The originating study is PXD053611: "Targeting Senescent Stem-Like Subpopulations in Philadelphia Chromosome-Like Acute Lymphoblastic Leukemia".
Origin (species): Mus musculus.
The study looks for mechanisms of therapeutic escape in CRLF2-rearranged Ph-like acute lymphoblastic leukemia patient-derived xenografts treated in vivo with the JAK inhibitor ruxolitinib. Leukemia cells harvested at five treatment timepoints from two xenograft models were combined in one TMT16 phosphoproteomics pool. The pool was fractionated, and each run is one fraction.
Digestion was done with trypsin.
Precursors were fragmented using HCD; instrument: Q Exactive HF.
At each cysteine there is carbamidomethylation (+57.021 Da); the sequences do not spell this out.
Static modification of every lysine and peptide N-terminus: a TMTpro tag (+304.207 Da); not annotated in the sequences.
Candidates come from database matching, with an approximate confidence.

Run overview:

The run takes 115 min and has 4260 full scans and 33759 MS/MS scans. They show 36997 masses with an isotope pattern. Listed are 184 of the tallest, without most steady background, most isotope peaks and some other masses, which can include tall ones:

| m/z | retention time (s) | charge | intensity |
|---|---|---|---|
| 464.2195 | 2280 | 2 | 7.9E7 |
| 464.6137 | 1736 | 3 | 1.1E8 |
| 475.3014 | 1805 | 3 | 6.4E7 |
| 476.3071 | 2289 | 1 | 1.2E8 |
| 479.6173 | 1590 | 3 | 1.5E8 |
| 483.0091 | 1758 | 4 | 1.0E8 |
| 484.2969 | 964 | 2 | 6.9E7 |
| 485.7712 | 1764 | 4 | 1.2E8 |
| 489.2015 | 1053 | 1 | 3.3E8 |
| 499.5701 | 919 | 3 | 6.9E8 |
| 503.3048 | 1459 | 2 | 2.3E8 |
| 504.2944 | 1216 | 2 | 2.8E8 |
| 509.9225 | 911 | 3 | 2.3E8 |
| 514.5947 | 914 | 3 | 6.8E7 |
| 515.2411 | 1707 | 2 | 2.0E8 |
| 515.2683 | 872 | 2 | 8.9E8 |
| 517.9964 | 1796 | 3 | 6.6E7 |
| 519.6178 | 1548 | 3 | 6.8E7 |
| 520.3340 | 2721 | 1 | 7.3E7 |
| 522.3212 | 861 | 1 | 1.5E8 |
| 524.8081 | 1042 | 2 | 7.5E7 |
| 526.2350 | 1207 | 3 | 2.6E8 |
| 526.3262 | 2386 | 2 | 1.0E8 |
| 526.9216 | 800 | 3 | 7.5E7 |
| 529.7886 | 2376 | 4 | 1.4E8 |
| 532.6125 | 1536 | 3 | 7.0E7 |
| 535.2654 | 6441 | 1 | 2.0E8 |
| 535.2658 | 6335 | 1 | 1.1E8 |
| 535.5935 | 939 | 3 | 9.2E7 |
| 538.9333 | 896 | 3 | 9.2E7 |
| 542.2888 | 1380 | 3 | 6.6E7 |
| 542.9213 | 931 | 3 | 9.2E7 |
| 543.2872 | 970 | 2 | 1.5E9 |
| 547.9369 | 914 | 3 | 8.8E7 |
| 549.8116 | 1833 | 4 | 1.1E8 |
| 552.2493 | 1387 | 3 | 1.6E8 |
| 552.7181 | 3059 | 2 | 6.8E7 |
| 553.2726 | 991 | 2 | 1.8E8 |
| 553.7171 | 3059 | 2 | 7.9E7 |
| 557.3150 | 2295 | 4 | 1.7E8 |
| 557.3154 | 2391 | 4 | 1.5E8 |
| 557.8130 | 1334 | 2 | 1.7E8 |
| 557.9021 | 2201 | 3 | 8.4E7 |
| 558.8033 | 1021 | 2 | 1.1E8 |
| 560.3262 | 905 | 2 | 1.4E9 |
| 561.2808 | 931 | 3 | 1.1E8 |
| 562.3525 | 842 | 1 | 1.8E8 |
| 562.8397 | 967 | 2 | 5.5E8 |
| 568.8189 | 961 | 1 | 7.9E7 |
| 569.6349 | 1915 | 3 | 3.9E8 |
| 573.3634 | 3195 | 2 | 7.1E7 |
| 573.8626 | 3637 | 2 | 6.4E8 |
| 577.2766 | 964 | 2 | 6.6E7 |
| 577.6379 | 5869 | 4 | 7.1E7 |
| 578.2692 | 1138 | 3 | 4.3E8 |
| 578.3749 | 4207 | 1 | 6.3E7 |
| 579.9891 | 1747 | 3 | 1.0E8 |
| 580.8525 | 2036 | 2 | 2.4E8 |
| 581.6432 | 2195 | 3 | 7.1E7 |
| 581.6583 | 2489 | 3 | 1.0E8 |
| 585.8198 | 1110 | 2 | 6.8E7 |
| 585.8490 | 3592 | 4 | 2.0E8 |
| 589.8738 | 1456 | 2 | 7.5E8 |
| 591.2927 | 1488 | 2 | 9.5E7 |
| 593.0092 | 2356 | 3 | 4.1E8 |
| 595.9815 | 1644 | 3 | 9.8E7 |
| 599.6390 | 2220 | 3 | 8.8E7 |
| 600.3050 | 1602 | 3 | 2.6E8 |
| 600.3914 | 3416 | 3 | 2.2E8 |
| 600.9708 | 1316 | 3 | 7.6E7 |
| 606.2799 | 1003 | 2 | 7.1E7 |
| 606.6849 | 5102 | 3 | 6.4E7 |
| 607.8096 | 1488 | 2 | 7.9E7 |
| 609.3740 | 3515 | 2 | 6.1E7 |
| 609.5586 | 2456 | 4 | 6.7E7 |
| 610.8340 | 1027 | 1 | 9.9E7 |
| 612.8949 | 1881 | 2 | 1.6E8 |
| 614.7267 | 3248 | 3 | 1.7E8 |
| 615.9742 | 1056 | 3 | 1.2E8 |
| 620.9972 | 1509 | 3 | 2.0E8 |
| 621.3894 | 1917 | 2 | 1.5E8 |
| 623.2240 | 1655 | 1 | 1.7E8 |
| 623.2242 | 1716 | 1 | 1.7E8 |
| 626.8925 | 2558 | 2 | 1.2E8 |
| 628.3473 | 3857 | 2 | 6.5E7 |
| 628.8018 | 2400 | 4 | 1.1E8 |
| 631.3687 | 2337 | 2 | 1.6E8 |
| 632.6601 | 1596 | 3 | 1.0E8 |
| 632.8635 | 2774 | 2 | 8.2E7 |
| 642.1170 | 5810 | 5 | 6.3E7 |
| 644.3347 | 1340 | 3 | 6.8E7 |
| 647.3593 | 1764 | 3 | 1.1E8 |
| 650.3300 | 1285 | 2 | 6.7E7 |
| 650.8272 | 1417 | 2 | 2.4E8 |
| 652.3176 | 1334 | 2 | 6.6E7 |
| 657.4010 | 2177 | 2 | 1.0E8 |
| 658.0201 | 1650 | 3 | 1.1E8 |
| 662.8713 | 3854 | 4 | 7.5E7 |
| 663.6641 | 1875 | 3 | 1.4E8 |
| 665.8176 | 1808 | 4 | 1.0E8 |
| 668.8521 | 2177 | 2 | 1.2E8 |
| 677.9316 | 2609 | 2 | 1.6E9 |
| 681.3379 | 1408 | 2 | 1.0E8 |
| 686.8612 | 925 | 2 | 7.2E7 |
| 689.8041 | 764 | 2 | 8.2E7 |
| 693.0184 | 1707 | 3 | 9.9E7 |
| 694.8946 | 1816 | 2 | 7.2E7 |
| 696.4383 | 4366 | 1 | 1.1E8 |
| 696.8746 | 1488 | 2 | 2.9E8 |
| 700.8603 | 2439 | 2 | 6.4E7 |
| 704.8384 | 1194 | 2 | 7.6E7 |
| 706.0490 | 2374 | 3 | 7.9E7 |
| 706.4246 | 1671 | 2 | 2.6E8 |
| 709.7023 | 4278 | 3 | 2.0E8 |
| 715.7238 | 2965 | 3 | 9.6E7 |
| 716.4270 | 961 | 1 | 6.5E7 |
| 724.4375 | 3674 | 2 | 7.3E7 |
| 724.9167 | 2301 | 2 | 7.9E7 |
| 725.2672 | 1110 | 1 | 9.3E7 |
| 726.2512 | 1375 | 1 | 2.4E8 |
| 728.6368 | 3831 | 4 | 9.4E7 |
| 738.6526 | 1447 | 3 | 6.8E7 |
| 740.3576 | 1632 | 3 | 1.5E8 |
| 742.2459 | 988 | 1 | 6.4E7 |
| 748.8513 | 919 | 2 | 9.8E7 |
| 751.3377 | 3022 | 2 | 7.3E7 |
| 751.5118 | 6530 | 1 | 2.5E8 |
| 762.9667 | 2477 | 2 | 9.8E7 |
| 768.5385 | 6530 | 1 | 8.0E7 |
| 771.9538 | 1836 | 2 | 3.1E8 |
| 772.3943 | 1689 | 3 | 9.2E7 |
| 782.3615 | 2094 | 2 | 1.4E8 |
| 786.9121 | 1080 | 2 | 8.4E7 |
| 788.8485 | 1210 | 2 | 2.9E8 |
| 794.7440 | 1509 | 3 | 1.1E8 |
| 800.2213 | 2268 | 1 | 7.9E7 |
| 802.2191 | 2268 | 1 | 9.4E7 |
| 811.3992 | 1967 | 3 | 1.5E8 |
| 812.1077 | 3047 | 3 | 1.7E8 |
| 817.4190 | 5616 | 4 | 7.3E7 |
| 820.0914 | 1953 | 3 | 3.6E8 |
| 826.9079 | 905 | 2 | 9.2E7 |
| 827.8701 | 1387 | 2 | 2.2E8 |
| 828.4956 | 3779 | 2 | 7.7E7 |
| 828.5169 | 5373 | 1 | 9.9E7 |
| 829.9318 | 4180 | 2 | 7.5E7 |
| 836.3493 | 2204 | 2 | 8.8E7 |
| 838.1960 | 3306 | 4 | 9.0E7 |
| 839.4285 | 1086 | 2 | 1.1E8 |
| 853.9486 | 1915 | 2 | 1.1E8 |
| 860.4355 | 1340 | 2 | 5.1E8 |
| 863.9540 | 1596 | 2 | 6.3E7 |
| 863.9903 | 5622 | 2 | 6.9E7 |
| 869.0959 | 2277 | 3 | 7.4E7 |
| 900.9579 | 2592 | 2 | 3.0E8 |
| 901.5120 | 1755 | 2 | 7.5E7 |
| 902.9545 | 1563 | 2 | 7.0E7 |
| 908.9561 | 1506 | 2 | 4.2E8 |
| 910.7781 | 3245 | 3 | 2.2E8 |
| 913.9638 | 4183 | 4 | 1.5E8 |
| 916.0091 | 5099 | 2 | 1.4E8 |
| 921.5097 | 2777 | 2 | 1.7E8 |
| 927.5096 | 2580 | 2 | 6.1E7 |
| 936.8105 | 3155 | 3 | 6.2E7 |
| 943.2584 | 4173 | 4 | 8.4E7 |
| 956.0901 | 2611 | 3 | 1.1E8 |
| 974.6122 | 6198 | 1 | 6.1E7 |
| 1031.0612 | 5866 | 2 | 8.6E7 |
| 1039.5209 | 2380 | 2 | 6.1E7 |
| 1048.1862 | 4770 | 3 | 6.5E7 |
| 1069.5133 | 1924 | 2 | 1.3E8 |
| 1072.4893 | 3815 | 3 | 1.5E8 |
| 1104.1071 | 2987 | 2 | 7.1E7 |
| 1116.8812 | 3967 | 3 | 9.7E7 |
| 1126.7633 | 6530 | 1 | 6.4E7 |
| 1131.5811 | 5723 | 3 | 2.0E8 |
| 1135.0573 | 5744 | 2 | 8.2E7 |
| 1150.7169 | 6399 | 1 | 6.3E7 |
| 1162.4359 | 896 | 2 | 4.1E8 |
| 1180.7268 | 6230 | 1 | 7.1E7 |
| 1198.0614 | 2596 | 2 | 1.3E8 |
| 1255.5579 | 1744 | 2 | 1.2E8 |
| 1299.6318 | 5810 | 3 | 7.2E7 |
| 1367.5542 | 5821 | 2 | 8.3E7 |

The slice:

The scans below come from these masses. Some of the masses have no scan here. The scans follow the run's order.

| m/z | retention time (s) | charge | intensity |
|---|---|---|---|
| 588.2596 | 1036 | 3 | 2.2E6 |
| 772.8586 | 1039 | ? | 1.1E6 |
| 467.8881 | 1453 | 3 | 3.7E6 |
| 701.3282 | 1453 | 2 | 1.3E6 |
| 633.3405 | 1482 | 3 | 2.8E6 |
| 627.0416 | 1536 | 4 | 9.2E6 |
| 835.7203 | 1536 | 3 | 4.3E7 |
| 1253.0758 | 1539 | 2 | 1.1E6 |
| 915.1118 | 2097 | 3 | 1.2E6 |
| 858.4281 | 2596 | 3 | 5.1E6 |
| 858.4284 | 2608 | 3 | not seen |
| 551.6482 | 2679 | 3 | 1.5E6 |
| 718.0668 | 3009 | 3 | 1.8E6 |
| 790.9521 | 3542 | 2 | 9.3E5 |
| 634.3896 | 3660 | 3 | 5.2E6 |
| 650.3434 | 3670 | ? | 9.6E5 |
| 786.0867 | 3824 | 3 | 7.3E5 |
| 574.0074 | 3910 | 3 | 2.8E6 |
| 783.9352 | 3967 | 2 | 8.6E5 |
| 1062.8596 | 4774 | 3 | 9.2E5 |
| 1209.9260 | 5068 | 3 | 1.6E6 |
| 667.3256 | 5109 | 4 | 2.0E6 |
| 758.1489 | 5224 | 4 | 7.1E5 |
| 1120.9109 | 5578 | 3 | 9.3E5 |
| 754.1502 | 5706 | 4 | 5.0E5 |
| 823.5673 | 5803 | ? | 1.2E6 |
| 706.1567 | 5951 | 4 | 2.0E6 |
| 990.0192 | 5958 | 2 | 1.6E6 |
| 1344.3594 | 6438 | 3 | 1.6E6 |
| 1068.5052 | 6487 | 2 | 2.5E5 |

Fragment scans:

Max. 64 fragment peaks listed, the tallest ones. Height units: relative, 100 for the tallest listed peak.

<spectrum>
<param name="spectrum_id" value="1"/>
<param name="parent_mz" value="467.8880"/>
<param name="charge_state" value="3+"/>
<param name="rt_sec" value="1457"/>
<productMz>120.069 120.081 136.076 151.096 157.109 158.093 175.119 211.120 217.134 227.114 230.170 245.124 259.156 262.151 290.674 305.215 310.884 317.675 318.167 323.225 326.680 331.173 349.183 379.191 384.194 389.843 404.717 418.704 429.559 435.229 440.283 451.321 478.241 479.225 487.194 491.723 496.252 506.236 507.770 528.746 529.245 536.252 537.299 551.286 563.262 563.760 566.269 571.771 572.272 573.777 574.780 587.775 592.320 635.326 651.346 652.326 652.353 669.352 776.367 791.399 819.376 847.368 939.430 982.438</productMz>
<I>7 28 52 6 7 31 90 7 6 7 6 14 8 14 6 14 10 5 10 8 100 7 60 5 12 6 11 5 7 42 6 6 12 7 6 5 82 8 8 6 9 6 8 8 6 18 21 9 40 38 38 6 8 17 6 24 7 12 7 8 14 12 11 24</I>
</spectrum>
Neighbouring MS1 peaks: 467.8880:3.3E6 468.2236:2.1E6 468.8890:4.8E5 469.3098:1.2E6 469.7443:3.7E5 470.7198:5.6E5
Ions assigned:
immonium F 120.081
immonium Y 136.076
y1-H2O 157.109
y1-NH3 158.093
y1 175.119
y2-NH3 245.124
y2 262.151
cleaved tag 305.215
y5-H2O++ 317.675
y5-NH3++ 318.167
y5++ 326.680
y3-H2O 331.173
y3 349.183
y6++ 384.194
b4-H3PO4++ 404.717
y7-H3PO4++ 418.704
p-H3PO4+++ 435.229
a1 440.283
y4-H2O 478.241
y4-NH3 479.225
y4 496.252
internal DRFS 506.236
b2-H3PO4 537.299
y5-NH3 635.326
b3-H3PO4 652.326
y5 652.353
Likeliest peptide: YS(ph)DRFSSR, probability 99%

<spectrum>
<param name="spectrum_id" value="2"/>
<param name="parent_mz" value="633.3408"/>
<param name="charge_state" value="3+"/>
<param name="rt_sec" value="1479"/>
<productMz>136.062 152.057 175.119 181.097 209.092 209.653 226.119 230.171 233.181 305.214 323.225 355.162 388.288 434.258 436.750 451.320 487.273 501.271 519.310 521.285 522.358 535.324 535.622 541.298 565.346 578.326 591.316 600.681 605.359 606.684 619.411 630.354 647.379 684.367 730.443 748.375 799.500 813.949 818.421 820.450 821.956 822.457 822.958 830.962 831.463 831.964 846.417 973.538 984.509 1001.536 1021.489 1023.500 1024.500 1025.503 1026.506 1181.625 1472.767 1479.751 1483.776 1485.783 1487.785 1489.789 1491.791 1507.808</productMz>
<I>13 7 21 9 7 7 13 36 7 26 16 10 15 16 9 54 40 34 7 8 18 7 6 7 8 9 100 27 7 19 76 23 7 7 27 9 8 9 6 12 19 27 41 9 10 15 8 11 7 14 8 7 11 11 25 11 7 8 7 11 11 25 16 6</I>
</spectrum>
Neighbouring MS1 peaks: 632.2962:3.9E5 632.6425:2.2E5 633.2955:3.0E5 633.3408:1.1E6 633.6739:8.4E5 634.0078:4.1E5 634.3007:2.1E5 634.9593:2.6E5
Ions assigned:
internal PQ 226.119
cleaved tag 305.214
internal PQE 355.162
b1 434.258
b5++ 436.750
y1 451.320
b6++ 501.271
y2 522.358
b8-H3PO4++ 591.316
p-H3PO4+++ 600.681
y3 619.411
b3-NH3 630.354
b3 647.379
y5-H3PO4 799.500
a6 973.538
b6-NH3 984.509
b6 1001.536
b8-H3PO4 1181.625
Likeliest peptide: EGRPQEPT(ph)PAK, probability 99%

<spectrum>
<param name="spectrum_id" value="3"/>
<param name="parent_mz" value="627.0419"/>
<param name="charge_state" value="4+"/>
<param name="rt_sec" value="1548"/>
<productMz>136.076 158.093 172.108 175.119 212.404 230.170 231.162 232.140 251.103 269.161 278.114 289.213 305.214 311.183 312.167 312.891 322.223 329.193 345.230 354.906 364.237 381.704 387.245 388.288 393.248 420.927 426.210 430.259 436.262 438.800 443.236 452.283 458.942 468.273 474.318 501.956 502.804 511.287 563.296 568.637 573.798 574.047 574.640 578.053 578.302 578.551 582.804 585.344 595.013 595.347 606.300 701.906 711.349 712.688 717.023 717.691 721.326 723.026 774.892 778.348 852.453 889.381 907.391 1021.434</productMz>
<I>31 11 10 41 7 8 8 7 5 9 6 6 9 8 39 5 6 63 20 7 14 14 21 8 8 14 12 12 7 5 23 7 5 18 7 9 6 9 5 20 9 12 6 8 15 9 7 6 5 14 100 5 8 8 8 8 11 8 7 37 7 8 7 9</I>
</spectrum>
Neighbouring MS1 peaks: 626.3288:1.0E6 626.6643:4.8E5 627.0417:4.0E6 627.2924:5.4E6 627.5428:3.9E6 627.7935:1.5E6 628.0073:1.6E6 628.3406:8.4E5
Ions assigned:
immonium Y 136.076
y1-NH3 158.093
y1 175.119
b1++ 231.162
y2 232.140
internal YN 278.114
cleaved tag 305.214
y3-H2O 311.183
y3-NH3 312.167
b3+++ 322.223
y3 329.193
y4-NH3 426.210
b2-NH3++ 438.800
y4 443.236
b3-NH3++ 474.318
y5 606.300
y6 721.326
y7 778.348
y8-H2O 889.381
y8 907.391
y9 1021.434
Likeliest peptide: RKAS(ph)GS(ph)ENEGDYNPGR, probability 99%

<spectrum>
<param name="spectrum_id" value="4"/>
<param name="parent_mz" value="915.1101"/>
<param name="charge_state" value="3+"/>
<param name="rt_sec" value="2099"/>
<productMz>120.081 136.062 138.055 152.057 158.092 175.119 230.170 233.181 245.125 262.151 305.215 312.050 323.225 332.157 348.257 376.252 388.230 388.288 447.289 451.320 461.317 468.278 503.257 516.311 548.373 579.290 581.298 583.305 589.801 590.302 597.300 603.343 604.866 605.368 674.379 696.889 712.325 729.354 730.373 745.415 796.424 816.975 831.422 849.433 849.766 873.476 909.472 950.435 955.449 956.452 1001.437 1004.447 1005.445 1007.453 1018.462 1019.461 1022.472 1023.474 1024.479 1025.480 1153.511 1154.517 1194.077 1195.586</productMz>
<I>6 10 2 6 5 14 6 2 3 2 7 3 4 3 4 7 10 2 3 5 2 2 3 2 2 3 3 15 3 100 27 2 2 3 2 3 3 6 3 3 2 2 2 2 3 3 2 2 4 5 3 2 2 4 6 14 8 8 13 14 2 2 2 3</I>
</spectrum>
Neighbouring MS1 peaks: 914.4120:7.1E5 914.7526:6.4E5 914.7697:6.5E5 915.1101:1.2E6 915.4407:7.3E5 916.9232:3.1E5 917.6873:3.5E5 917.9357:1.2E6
Ions assigned: nothing assigned
Likeliest peptide: unknown

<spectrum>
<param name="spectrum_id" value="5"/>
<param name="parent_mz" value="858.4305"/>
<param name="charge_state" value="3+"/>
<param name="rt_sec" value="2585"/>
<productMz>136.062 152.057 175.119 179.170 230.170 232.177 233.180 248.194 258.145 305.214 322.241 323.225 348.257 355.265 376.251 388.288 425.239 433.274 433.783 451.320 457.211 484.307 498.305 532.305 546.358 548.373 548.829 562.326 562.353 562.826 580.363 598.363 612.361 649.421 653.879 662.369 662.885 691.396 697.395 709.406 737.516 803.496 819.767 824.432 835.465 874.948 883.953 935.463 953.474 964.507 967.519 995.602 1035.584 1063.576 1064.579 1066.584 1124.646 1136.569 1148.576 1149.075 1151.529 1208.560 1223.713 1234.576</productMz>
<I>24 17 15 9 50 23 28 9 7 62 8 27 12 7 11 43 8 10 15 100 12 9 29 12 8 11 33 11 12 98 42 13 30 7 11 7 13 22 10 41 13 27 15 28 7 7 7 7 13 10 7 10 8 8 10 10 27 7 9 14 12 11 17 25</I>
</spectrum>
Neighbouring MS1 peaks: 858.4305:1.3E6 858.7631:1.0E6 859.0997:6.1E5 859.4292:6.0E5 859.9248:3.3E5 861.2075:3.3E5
Ions assigned:
cleaved tag 305.214
b2++ 433.783
y1 451.320
b3++ 498.305
y2-H2O 562.353
b4++ 562.826
y2 580.363
b5++ 612.361
b6-H2O++ 653.879
b6++ 662.885
y3-H2O 691.396
b7-H3PO4++ 697.395
y3 709.406
b1 737.516
y4 824.432
b10-H3PO4++ 883.953
y5-H2O 935.463
y5 953.474
b3 995.602
b4 1124.646
y7-H3PO4 1151.529
b5 1223.713
Likeliest peptide: KEEEVTS(ph)EEDEEK, probability 80%; or KEEEVT(ph)SEEDEEK, probability 20%

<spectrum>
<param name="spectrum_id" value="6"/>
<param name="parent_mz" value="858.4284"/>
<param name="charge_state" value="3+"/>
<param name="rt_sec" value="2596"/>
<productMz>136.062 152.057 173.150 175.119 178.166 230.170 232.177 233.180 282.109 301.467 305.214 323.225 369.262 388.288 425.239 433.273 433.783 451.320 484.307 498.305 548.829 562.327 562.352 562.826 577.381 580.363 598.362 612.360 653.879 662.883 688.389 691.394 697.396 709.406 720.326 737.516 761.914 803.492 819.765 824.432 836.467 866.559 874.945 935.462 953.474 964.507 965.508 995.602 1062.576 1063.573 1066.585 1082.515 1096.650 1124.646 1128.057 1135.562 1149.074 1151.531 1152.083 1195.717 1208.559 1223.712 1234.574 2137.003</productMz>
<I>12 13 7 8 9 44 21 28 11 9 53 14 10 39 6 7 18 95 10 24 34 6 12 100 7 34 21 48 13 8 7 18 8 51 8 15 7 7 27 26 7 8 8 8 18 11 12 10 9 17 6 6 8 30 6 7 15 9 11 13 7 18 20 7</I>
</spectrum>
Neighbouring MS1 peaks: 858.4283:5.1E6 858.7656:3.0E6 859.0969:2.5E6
Ions assigned:
cleaved tag 305.214
b1++ 369.262
b2++ 433.783
y1 451.320
b3++ 498.305
y2-H2O 562.352
b4++ 562.826
y2 580.363
b5++ 612.360
b6-H2O++ 653.879
b6++ 662.883
y3-H2O 691.394
b7-H3PO4++ 697.396
y3 709.406
b1 737.516
b8-H3PO4++ 761.914
y4 824.432
b2 866.559
y5-H2O 935.462
y5 953.474
b3 995.602
y6 1082.515
a4 1096.650
b4 1124.646
y7-H3PO4 1151.531
a5 1195.717
b5 1223.712
Likeliest peptide: KEEEVTS(ph)EEDEEK, probability 80%; or KEEEVT(ph)SEEDEEK, probability 20%

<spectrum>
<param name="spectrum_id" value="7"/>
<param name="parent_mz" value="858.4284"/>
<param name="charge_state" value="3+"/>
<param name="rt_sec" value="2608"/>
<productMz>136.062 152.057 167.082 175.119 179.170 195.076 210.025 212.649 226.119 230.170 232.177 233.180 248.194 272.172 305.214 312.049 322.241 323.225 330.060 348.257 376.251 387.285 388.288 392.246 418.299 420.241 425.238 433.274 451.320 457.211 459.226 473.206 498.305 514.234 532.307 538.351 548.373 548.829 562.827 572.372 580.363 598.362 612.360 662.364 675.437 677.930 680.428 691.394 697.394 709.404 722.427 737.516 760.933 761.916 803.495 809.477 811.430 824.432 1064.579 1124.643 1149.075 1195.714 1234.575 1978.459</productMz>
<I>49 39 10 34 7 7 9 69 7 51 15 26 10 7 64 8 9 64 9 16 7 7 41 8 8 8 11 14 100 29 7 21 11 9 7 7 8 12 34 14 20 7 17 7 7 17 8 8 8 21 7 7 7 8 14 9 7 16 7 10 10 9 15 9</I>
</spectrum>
Ions assigned:
cleaved tag 305.214
y1 451.320
b3++ 498.305
b4++ 562.827
y2 580.363
b5++ 612.360
y3-H2O 691.394
b7-H3PO4++ 697.394
y3 709.404
b1 737.516
b8-H3PO4++ 761.916
y4 824.432
b4 1124.643
Likeliest peptide: KEEEVTS(ph)EEDEEK, probability 60%; or KEEEVT(ph)SEEDEEK, probability 40%

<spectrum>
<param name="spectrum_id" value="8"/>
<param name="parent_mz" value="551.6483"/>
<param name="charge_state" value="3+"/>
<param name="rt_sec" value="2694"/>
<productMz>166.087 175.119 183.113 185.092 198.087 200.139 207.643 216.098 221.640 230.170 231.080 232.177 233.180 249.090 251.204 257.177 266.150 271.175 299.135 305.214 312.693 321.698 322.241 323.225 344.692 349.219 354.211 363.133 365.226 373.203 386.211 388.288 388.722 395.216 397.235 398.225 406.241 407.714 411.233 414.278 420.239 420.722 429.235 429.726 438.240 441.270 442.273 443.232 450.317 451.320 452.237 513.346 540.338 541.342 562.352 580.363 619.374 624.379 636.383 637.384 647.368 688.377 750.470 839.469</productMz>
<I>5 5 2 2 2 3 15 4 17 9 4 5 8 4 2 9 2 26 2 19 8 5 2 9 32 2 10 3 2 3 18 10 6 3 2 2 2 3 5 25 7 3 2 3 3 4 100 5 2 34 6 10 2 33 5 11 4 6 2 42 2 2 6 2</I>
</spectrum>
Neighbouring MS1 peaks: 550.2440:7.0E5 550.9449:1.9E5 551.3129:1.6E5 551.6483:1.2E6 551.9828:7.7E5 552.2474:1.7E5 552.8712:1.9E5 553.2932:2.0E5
Ions assigned:
internal TN-H2O 198.087
internal TN 216.098
b1++ 221.640
internal M(ox)T-H2O 231.080
internal M(ox)T 249.090
b2++ 271.175
cleaved tag 305.214
b3++ 344.692
internal M(ox)TN 363.133
b4-H2O++ 386.211
b4++ 395.216
a1 414.278
b1 442.273
b5-H2O++ 443.232
y1 451.320
b5++ 452.237
a2 513.346
b2 541.342
y2-H2O 562.352
y2 580.363
y3-H2O 619.374
b3-CH4SO 624.379
y3 637.384
b3 688.377
y4 750.470
b5-CH4SO 839.469
Likeliest peptide: HVM(ox)TNLGEK, probability 99%

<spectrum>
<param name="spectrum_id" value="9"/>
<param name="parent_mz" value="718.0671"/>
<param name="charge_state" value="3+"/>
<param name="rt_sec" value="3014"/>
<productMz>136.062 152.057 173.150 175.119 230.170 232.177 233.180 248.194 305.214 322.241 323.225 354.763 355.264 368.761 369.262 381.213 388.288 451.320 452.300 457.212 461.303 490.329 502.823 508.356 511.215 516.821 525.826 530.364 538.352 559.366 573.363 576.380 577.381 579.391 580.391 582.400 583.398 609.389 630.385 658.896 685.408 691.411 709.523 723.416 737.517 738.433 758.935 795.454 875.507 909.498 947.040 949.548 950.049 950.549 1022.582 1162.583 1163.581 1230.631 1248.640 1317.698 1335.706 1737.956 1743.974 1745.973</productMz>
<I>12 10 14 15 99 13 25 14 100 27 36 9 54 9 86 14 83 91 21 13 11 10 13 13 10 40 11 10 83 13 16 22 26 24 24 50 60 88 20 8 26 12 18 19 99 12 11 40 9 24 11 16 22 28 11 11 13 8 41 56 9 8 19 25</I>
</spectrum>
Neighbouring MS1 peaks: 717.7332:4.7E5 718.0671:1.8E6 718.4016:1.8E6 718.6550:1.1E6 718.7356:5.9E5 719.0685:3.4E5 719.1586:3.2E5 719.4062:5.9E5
Ions assigned:
cleaved tag 305.214
b1++ 369.262
y1 451.320
b3-H3PO4++ 452.300
b4-H3PO4++ 516.821
y2 538.352
b5-H3PO4++ 573.363
y3 609.389
b6-H3PO4++ 630.385
b7-H3PO4++ 658.896
p-H3PO4+++ 685.408
a1 709.523
b8-H3PO4++ 723.416
b1 737.517
y4 738.433
b9-H3PO4++ 758.935
y5 795.454
y6 909.498
y7 1022.582
y10-H3PO4 1317.698
Likeliest peptide: KPS(ph)ELNGEASK, probability 95%

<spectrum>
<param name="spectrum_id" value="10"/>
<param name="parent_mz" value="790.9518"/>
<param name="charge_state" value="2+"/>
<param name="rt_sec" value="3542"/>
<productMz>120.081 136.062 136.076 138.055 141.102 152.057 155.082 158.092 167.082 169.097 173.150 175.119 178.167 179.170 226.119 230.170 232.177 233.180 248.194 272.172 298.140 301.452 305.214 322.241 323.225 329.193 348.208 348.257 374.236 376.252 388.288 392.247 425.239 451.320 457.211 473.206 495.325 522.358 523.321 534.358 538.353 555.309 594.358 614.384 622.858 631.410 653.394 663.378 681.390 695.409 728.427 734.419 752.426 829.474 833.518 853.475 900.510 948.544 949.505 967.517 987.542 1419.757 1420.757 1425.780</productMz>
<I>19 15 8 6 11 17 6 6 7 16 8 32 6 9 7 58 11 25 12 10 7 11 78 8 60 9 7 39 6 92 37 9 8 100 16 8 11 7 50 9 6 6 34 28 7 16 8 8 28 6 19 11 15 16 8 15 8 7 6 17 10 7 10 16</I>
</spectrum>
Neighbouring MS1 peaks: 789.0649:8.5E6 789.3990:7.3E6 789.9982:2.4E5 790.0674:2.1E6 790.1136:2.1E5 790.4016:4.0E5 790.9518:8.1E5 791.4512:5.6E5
Ions assigned:
immonium F 120.081
immonium Y 136.076
cleaved tag 305.214
a1 348.257
b1 376.252
y1 451.320
a2 495.325
b2 523.321
b3 594.358
y2 614.384
a4 653.394
b4-H2O 663.378
b4 681.390
y3 728.427
b5-H2O 734.419
b5 752.426
y4 829.474
b6 853.475
y5 900.510
b7-H2O 949.505
b7 967.517
y6 987.542
Likeliest peptide: AFASATNYK, probability 99%

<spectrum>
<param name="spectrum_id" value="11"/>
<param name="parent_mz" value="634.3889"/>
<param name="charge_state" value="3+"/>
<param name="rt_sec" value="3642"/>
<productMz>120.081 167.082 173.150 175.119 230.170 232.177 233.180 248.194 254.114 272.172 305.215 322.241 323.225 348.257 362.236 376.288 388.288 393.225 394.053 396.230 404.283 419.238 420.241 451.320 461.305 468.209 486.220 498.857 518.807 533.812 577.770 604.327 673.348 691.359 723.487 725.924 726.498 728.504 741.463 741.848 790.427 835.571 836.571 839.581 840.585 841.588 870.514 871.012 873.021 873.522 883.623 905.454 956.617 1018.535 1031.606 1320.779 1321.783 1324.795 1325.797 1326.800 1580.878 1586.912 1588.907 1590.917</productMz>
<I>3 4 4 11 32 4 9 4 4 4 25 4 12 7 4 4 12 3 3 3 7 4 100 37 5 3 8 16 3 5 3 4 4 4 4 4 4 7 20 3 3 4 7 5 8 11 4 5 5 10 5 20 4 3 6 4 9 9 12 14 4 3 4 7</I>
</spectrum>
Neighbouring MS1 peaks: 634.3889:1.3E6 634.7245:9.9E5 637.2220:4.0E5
Ions assigned:
cleaved tag 305.215
b1 420.241
y1 451.320
internal PSSVD 486.220
y3++ 498.857
b3 604.327
b4-H2O 673.348
b4 691.359
b8++ 725.924
y8++ 741.463
b5 790.427
y2 883.623
b6 905.454
b7 1018.535
Likeliest peptide: DPSSVDIKK, probability 99%

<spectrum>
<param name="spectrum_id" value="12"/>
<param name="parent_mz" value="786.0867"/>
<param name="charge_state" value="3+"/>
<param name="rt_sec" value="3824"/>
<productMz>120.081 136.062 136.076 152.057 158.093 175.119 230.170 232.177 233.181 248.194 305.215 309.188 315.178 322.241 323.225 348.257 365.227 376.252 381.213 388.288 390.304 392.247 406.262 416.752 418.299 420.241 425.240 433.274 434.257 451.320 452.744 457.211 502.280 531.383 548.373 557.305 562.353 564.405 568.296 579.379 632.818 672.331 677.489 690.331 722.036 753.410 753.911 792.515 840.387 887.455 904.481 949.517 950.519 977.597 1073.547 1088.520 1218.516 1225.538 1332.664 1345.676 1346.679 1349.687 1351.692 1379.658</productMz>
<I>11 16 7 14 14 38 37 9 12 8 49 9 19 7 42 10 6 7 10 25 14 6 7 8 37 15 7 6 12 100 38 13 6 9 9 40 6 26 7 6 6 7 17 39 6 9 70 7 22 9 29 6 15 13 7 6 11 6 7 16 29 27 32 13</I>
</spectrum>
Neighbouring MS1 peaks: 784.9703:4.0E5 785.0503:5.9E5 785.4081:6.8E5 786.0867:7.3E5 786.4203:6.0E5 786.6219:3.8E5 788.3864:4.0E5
Ions assigned:
cleaved tag 305.215
a1 392.247
b1 420.241
y1 451.320
b5++ 452.744
b6++ 502.280
y2 564.405
b8++ 632.818
y3 677.489
b9++ 690.331
y4 792.515
b12++ 840.387
b5-NH3 887.455
b5 904.481
y6 977.597
b9 1379.658
Likeliest peptide: DRVNDVCTN(deam)GQDLIK, probability 99%

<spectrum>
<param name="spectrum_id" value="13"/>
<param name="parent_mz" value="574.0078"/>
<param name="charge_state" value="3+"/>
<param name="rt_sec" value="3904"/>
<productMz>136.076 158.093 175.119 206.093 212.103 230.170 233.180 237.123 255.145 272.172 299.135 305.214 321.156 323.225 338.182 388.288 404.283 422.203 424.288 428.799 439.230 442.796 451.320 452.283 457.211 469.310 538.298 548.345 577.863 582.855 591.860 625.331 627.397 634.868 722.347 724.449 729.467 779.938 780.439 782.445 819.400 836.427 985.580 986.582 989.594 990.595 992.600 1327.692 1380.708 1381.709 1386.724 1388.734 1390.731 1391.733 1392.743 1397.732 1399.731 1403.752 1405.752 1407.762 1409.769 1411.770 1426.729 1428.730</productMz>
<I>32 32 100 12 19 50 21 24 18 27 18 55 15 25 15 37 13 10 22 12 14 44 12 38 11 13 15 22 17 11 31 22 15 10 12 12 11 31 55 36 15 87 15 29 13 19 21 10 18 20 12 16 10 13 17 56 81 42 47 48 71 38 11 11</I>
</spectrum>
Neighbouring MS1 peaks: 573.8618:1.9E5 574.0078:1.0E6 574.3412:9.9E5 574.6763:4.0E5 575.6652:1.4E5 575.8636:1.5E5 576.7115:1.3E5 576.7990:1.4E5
Ions assigned:
immonium Y 136.076
y1-NH3 158.093
y1 175.119
internal PNS 299.135
cleaved tag 305.214
y2-NH3 321.156
y2 338.182
y3-NH3 422.203
a1 424.288
y3 439.230
b2++ 442.796
b1 452.283
y4 538.298
b4++ 548.345
b5-H2O++ 582.855
b5++ 591.860
y5 625.331
y8++ 634.868
y6-NH3 722.347
y7-NH3 819.400
y7 836.427
Likeliest peptide: FKPNSVTYR, probability 99%

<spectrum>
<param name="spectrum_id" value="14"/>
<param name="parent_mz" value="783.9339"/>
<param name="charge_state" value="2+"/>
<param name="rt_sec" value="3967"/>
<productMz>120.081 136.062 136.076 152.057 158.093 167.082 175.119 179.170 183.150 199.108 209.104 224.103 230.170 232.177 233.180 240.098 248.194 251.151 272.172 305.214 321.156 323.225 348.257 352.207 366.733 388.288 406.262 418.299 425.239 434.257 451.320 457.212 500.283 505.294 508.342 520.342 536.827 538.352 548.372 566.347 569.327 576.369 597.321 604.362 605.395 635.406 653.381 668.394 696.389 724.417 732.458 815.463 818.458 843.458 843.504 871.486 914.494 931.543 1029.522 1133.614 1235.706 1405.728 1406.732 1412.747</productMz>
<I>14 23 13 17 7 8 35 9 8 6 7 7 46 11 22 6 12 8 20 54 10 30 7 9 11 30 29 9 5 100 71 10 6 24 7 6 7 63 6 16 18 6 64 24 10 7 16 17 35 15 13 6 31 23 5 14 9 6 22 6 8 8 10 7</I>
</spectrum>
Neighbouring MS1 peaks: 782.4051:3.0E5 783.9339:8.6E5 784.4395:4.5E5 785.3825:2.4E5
Ions assigned:
immonium F 120.081
immonium Y 136.076
cleaved tag 305.214
a1 406.262
b1 434.257
y1 451.320
y2-H2O 520.342
y2 538.352
a2 569.327
b2 597.321
y3 653.381
a3 668.394
b3 696.389
y4 724.417
a4 815.463
b4 843.458
y5 871.486
b5 914.494
b6 1029.522
y7 1133.614
Likeliest peptide: EYVFADSK, probability 90%

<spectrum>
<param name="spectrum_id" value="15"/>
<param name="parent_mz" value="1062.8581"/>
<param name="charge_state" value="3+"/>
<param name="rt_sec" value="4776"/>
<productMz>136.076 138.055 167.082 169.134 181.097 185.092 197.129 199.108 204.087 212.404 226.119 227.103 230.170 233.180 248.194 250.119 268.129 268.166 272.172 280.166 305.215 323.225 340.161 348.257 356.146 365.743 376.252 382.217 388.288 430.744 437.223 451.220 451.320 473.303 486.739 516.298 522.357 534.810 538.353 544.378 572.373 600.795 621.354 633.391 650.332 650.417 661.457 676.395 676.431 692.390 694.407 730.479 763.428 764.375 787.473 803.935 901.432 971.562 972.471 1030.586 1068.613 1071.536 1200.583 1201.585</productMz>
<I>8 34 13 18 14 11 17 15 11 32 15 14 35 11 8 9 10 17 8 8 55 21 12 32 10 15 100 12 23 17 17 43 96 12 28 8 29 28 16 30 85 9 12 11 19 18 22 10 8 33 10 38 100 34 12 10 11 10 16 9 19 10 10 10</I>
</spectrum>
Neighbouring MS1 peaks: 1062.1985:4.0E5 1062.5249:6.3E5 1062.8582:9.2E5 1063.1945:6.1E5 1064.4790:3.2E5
Ions assigned:
cleaved tag 305.215
b6++ 451.220
y1 451.320
b7++ 486.739
y2 538.353
b9++ 600.795
b3 650.332
y4-H2O 694.407
b5 764.375
b6 901.432
b7 972.471
b8 1071.536
b9 1200.583
b9 isotope 1201.585
Likeliest peptide: TEDGGHAVEPLPQN(deam)LQDS(ph)LSSSSK as its M+1 isotope, probability 30%; or TEDGGHAVEPLPQ(deam)NLQDS(ph)LSSSSK as its M+1 isotope, probability 15%; or TEDGGHAVEPLPQNLQDSLSS(ph)SSK as its M+2 isotope, probability 10%; or TEDGGHAVEPLPQNLQ(deam)DS(ph)LSSSSK as its M+1 isotope, probability 10%

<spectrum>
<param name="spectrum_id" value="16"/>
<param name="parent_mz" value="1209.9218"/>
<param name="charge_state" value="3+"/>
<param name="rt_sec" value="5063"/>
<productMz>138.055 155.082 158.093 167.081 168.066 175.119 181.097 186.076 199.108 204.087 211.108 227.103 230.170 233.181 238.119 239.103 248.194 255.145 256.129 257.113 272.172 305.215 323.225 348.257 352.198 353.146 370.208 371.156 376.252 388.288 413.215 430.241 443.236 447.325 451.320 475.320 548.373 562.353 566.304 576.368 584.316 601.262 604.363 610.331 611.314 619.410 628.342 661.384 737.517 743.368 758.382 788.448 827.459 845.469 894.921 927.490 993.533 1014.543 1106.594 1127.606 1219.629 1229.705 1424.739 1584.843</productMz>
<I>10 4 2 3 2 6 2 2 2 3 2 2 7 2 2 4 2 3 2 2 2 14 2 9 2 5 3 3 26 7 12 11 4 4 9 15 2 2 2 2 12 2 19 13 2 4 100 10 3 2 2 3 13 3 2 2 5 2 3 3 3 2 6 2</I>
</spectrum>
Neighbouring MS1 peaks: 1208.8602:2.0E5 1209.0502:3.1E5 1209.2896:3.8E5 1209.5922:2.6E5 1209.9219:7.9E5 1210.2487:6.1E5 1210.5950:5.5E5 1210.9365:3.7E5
Ions assigned:
internal GP 155.082
y1-NH3 158.093
y1 175.119
internal PT-H2O 181.097
internal PT 199.108
internal PE 227.103
internal TPG-H2O 238.119
internal TPG 256.129
cleaved tag 305.215
a1 348.257
b1 376.252
y4-NH3 413.215
y4 430.241
a2 447.325
b2 475.320
internal EK 562.353
a3 576.368
b3 604.363
y6-H2O 610.331
y6-NH3 611.314
y6 628.342
b4 661.384
y7 743.368
internal PEEK 788.448
b6-H3PO4 827.459
y9 927.490
internal PEPEEK 1014.543
y18++ 1106.594
y11 1127.606
y14 1424.739
Likeliest peptide: AVEGPS(ph)PS(ph)PEPEEKPAESLAIDPTPGTR as its M+1 isotope, probability 99%

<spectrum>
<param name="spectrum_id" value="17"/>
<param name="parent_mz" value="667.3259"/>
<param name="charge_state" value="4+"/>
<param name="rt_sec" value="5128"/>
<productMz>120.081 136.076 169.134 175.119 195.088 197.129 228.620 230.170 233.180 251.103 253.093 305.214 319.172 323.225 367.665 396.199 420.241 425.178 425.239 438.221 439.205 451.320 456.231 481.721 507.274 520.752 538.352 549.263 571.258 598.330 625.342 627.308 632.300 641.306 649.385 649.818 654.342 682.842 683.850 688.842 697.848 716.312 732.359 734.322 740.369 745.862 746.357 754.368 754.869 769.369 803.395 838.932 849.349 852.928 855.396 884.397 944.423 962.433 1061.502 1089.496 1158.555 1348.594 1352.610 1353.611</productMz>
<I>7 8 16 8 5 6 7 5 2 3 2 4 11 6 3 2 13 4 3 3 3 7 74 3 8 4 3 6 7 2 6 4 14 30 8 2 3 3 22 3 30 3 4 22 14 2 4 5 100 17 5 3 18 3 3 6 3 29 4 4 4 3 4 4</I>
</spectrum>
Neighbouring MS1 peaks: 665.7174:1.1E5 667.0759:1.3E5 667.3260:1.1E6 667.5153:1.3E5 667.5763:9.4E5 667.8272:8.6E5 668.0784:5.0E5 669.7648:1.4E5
Ions assigned:
immonium F 120.081
immonium Y 136.076
internal PV-CO 169.134
y1 175.119
internal HG 195.088
internal PV 197.129
y4++ 228.620
internal DH 253.093
cleaved tag 305.214
y3 319.172
y6++ 367.665
b1 420.241
y7++ 425.178
internal PVLD 425.239
y4-H2O 438.221
y4-NH3 439.205
y4 456.231
y8++ 481.721
b2 507.274
b6++ 520.752
b7++ 549.263
y5 571.258
b9-H2O++ 632.300
b9++ 641.306
b3 654.342
b10-H2O++ 688.842
b10++ 697.848
y6-H2O 716.312
y6 734.322
b11-H2O++ 745.862
b11-NH3++ 746.357
b11++ 754.869
b4 769.369
b12++ 803.395
y7 849.349
b13++ 852.928
b5 884.397
y8-H2O 944.423
y8 962.433
y9 1061.502
y10 1158.555
Likeliest peptide: DSFDDRGPSLNPVLDYDHGSR, probability 99%

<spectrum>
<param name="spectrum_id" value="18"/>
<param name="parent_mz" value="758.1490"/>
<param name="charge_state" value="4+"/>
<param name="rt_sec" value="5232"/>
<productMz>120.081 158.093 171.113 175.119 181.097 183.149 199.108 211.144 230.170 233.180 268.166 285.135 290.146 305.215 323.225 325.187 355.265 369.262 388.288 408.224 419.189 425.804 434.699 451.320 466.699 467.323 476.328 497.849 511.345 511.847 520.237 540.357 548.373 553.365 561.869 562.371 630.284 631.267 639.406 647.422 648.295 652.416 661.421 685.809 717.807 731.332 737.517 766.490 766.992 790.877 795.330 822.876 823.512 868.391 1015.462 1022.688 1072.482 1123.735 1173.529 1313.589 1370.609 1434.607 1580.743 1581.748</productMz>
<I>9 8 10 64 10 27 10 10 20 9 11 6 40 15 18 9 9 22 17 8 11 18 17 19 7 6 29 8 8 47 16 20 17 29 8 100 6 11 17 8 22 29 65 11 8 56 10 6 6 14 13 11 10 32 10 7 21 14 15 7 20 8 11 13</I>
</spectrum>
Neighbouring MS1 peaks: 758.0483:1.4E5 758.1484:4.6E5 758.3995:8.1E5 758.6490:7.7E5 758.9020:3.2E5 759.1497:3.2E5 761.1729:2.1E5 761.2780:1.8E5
Ions assigned:
immonium F 120.081
y1-NH3 158.093
internal LG 171.113
y1 175.119
internal TP-H2O 181.097
internal PL-CO 183.149
internal TP 199.108
internal PL 211.144
internal PLG 268.166
internal FH 285.135
y2 290.146
cleaved tag 305.215
internal PLGG 325.187
b1++ 369.262
y3 419.189
b2++ 425.804
y7-CH4SO++ 434.699
y7++ 466.699
b3-H2O++ 467.323
b3++ 476.328
b4++ 511.847
y4 520.237
b5-H2O++ 553.365
b5++ 562.371
y5-H2O 630.284
y5-NH3 631.267
y5 648.295
b7-H2O++ 652.416
b7++ 661.421
y6-CH4SO 731.332
b1 737.517
b9++ 766.490
b9++ isotope 766.992
y6 795.330
b11++ 823.512
y7-CH4SO 868.391
y8-CH4SO 1015.462
b4 1022.688
y9-CH4SO 1072.482
b5 1123.735
y10-CH4SO 1173.529
y13-CH4SO 1434.607
Likeliest peptide: KLTATPTPLGGM(ox)TGFHM(ox)QTEDR, probability 99%

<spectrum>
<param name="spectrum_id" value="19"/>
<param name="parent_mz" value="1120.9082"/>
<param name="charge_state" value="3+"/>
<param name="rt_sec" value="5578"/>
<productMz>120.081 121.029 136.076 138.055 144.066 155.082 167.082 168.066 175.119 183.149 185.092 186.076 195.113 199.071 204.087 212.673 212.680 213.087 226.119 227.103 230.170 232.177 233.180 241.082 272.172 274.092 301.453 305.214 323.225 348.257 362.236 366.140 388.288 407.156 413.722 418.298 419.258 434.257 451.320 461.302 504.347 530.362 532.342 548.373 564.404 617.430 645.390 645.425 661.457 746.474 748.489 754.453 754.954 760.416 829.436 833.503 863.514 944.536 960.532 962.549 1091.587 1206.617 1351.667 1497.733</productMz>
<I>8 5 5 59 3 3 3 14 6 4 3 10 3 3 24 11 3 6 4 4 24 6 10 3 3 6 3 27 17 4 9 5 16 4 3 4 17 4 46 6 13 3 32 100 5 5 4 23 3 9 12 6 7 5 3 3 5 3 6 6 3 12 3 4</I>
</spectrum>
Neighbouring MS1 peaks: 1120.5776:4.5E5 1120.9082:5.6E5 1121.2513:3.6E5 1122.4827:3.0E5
Ions assigned:
immonium F 120.081
internal SP-H2O 167.082
internal SP 185.092
cleaved tag 305.214
b1 362.236
internal DSGF 407.156
b2 419.258
y1 451.320
a3 504.347
y2-H2O 530.362
b3 532.342
y2 548.373
a4 617.430
internal PKD 645.390
b4 645.425
y3 661.457
b5 746.474
y4 748.489
y8++ 754.453
y8++ isotope 754.954
internal PKDN(deam) 760.416
b6 833.503
y5 863.514
b7-H2O 944.536
y6-H2O 960.532
b7 962.549
b8 1091.587
b9 1206.617
b12 1497.733
Likeliest peptide: GGLLTSEEDSGFS(ph)TSPKDN(deam)SLPK as its M+1 isotope, probability 90%

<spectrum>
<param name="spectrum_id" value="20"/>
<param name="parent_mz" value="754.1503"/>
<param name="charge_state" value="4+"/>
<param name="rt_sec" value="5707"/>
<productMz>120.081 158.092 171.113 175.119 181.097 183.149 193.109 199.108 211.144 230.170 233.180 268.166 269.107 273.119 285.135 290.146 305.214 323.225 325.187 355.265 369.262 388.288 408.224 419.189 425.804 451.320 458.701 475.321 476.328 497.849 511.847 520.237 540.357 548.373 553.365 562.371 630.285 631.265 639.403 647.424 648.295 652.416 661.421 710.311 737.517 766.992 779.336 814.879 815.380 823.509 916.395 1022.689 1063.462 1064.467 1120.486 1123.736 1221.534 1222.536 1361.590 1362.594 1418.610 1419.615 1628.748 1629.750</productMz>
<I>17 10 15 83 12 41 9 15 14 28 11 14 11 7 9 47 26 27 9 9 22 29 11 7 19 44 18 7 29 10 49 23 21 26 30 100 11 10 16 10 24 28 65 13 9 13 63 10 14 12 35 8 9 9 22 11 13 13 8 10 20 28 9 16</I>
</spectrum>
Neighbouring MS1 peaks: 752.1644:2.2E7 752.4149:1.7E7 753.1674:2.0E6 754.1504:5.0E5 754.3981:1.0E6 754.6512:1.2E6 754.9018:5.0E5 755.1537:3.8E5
Compared with scan 18, the neutral mass is about 15.99 Da lighter. The peaks in common include scan 18's b5++, b7++, b11++, y1, y2, y3, y4 and y5. Moved by the same mass, divided by the ion's charge: that scan's y6 to 779.336, y7++ to 458.701.
Ions assigned:
immonium F 120.081
y1-NH3 158.092
internal LG 171.113
y1 175.119
internal TP-H2O 181.097
internal PL-CO 183.149
internal TP 199.108
internal PL 211.144
internal PLG 268.166
internal HM 269.107
y2-NH3 273.119
internal FH 285.135
y2 290.146
cleaved tag 305.214
internal PLGG 325.187
b1++ 369.262
y3 419.189
b2++ 425.804
y7++ 458.701
b3++ 476.328
b4++ 511.847
y4 520.237
b5-H2O++ 553.365
b5++ 562.371
y5-H2O 630.285
y5-NH3 631.265
y5 648.295
b7-H2O++ 652.416
b7++ 661.421
b1 737.517
y6 779.336
b11++ 823.509
y7 916.395
b4 1022.689
y8 1063.462
y8 isotope 1064.467
y9 1120.486
b5 1123.736
y10 1221.534
y10 isotope 1222.536
y12-CH4SO 1361.590
y12-CH4SO isotope 1362.594
y13-CH4SO 1418.610
y13-CH4SO isotope 1419.615
y15-CH4SO 1628.748
y15-CH4SO isotope 1629.750
Likeliest peptide: KLTATPTPLGGM(ox)TGFHMQTEDR, probability 99%

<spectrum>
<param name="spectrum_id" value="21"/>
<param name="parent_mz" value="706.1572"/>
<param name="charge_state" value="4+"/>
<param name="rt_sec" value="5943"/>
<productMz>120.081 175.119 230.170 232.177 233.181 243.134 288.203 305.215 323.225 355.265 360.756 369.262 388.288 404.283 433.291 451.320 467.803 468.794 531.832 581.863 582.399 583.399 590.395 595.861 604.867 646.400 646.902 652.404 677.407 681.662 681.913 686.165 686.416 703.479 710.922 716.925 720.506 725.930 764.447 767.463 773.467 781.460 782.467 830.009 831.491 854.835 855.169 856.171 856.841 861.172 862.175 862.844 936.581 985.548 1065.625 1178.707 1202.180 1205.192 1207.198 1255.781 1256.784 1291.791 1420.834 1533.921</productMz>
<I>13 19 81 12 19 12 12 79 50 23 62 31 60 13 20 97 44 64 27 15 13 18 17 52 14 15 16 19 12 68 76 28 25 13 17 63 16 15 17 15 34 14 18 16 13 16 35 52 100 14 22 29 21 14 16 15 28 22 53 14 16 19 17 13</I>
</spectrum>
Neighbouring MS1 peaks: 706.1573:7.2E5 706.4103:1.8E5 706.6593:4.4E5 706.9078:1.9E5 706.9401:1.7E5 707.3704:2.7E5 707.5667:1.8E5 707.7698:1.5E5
Ions assigned:
internal LE 243.134
cleaved tag 305.215
y3++ 360.756
b1++ 369.262
b2++ 433.291
y1 451.320
b3-H3PO4++ 467.803
y5++ 468.794
b4-H3PO4++ 531.832
y2-NH3 590.395
b5-H3PO4++ 595.861
y8++ 646.400
y8++ isotope 646.902
b6-H3PO4++ 652.404
p-H3PO4++++ 681.662
p-H3PO4++++ isotope 681.913
y3-NH3 703.479
y9++ 710.922
b7-H3PO4++ 716.925
y3 720.506
y10++ 767.463
b8-H3PO4++ 773.467
b9-H3PO4++ 830.009
y11++ 831.491
y5 936.581
y6 1065.625
y7 1178.707
y8 1291.791
y9 1420.834
y10 1533.921
Likeliest peptide: KQS(ph)QQLELLESELRK, probability 99%

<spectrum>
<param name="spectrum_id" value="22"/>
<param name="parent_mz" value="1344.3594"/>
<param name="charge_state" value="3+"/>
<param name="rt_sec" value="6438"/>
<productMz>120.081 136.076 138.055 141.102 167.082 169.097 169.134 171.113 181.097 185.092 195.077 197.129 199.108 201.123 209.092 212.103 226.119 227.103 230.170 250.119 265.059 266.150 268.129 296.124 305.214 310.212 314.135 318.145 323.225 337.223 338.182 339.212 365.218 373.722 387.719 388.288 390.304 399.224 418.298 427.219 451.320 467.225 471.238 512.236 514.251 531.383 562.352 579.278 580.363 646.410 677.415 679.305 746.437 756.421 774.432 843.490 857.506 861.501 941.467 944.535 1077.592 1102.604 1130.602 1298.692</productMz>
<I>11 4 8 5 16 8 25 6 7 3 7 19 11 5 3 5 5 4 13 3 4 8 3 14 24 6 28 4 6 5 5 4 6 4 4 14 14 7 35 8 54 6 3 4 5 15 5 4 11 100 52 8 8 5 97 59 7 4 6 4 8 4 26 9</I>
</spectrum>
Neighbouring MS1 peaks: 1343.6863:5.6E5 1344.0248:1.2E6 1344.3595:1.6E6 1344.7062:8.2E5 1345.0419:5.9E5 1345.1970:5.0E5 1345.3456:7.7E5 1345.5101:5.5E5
Ions assigned:
immonium F 120.081
internal PA-CO 141.102
internal SP-H2O 167.082
internal PA 169.097
internal PV-CO 169.134
internal PT-CO 171.113
internal PT-H2O 181.097
internal SP 185.092
internal PV 197.129
internal PT 199.108
internal LS 201.123
internal EP-H2O 209.092
internal PN 212.103
internal EP 227.103
internal PS(ph) 265.059
internal PAP 266.150
internal PTD-H2O 296.124
cleaved tag 305.214
internal PVL 310.212
internal PTD 314.135
y3++ 339.212
internal PAPV 365.218
y4-H3PO4++ 373.722
a1 390.304
b1 418.298
internal PTDL 427.219
y1 451.320
y5++ 471.238
internal PTPTD 512.236
internal PTDLS 514.251
b2 531.383
y2-H2O 562.352
y7-H2O++ 579.278
y2 580.363
b3 646.410
y3 677.415
y4-H3PO4 746.437
y5-H3PO4 843.490
b5 857.506
y5 941.467
b6 944.535
y7-H3PO4 1077.592
a8 1102.604
b8 1130.602
b10 1298.692
Likeliest peptide: ILDPNSGEPAPVLSSPTPTDLSTFLSFPS(ph)PEK as its M+2 isotope, probability 90%

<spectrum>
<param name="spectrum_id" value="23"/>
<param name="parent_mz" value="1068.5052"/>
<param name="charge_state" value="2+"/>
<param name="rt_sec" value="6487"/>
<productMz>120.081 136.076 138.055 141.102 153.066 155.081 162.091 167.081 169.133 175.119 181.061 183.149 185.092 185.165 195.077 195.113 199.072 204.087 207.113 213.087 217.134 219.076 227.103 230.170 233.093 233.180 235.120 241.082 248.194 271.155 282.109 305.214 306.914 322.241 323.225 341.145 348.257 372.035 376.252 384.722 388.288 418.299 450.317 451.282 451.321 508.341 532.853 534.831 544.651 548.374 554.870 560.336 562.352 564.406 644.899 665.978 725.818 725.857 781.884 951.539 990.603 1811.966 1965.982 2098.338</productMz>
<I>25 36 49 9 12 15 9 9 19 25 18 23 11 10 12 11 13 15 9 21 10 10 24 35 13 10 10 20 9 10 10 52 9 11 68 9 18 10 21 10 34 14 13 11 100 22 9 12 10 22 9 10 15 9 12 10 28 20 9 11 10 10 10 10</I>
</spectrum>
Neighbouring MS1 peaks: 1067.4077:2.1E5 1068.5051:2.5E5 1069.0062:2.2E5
Ions assigned: nothing assigned
Likeliest peptide: unidentified

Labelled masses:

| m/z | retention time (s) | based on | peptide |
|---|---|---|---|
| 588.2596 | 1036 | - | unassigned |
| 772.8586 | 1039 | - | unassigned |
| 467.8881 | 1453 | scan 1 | YS(ph)DRFSSR |
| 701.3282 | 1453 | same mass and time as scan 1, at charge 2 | YS(ph)DRFSSR |
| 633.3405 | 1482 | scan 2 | EGRPQEPT(ph)PAK |
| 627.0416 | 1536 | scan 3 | RKAS(ph)GS(ph)ENEGDYNPGR |
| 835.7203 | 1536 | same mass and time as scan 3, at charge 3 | RKAS(ph)GS(ph)ENEGDYNPGR |
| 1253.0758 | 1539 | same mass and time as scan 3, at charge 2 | RKAS(ph)GS(ph)ENEGDYNPGR |
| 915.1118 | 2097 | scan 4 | unassigned |
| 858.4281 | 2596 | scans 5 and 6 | KEEEVTS(ph)EEDEEK (site uncertain) |
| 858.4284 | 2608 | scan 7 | KEEEVTS(ph)EEDEEK (site uncertain) |
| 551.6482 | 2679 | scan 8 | HVM(ox)TNLGEK |
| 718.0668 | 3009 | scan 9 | KPS(ph)ELNGEASK |
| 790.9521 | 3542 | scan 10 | AFASATNYK |
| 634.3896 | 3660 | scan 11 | DPSSVDIKK |
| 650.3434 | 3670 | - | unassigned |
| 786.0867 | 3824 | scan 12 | DRVNDVCTN(deam)GQDLIK |
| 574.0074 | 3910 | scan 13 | FKPNSVTYR |
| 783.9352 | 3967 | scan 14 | EYVFADSK |
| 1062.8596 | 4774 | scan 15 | TEDGGHAVEPLPQN(deam)LQDS(ph)LSSSSK as its M+1 isotope (only a guess) |
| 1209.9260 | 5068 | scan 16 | AVEGPS(ph)PS(ph)PEPEEKPAESLAIDPTPGTR as its M+1 isotope |
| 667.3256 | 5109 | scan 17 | DSFDDRGPSLNPVLDYDHGSR |
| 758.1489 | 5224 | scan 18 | KLTATPTPLGGM(ox)TGFHM(ox)QTEDR |
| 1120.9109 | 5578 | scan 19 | GGLLTSEEDSGFS(ph)TSPKDN(deam)SLPK as its M+1 isotope |
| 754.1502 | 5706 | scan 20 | KLTATPTPLGGM(ox)TGFHMQTEDR |
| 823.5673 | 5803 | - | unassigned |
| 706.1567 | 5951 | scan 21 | KQS(ph)QQLELLESELRK |
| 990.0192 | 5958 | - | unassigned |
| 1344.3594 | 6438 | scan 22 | ILDPNSGEPAPVLSSPTPTDLSTFLSFPS(ph)PEK as its M+2 isotope |
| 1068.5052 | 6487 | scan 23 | unassigned |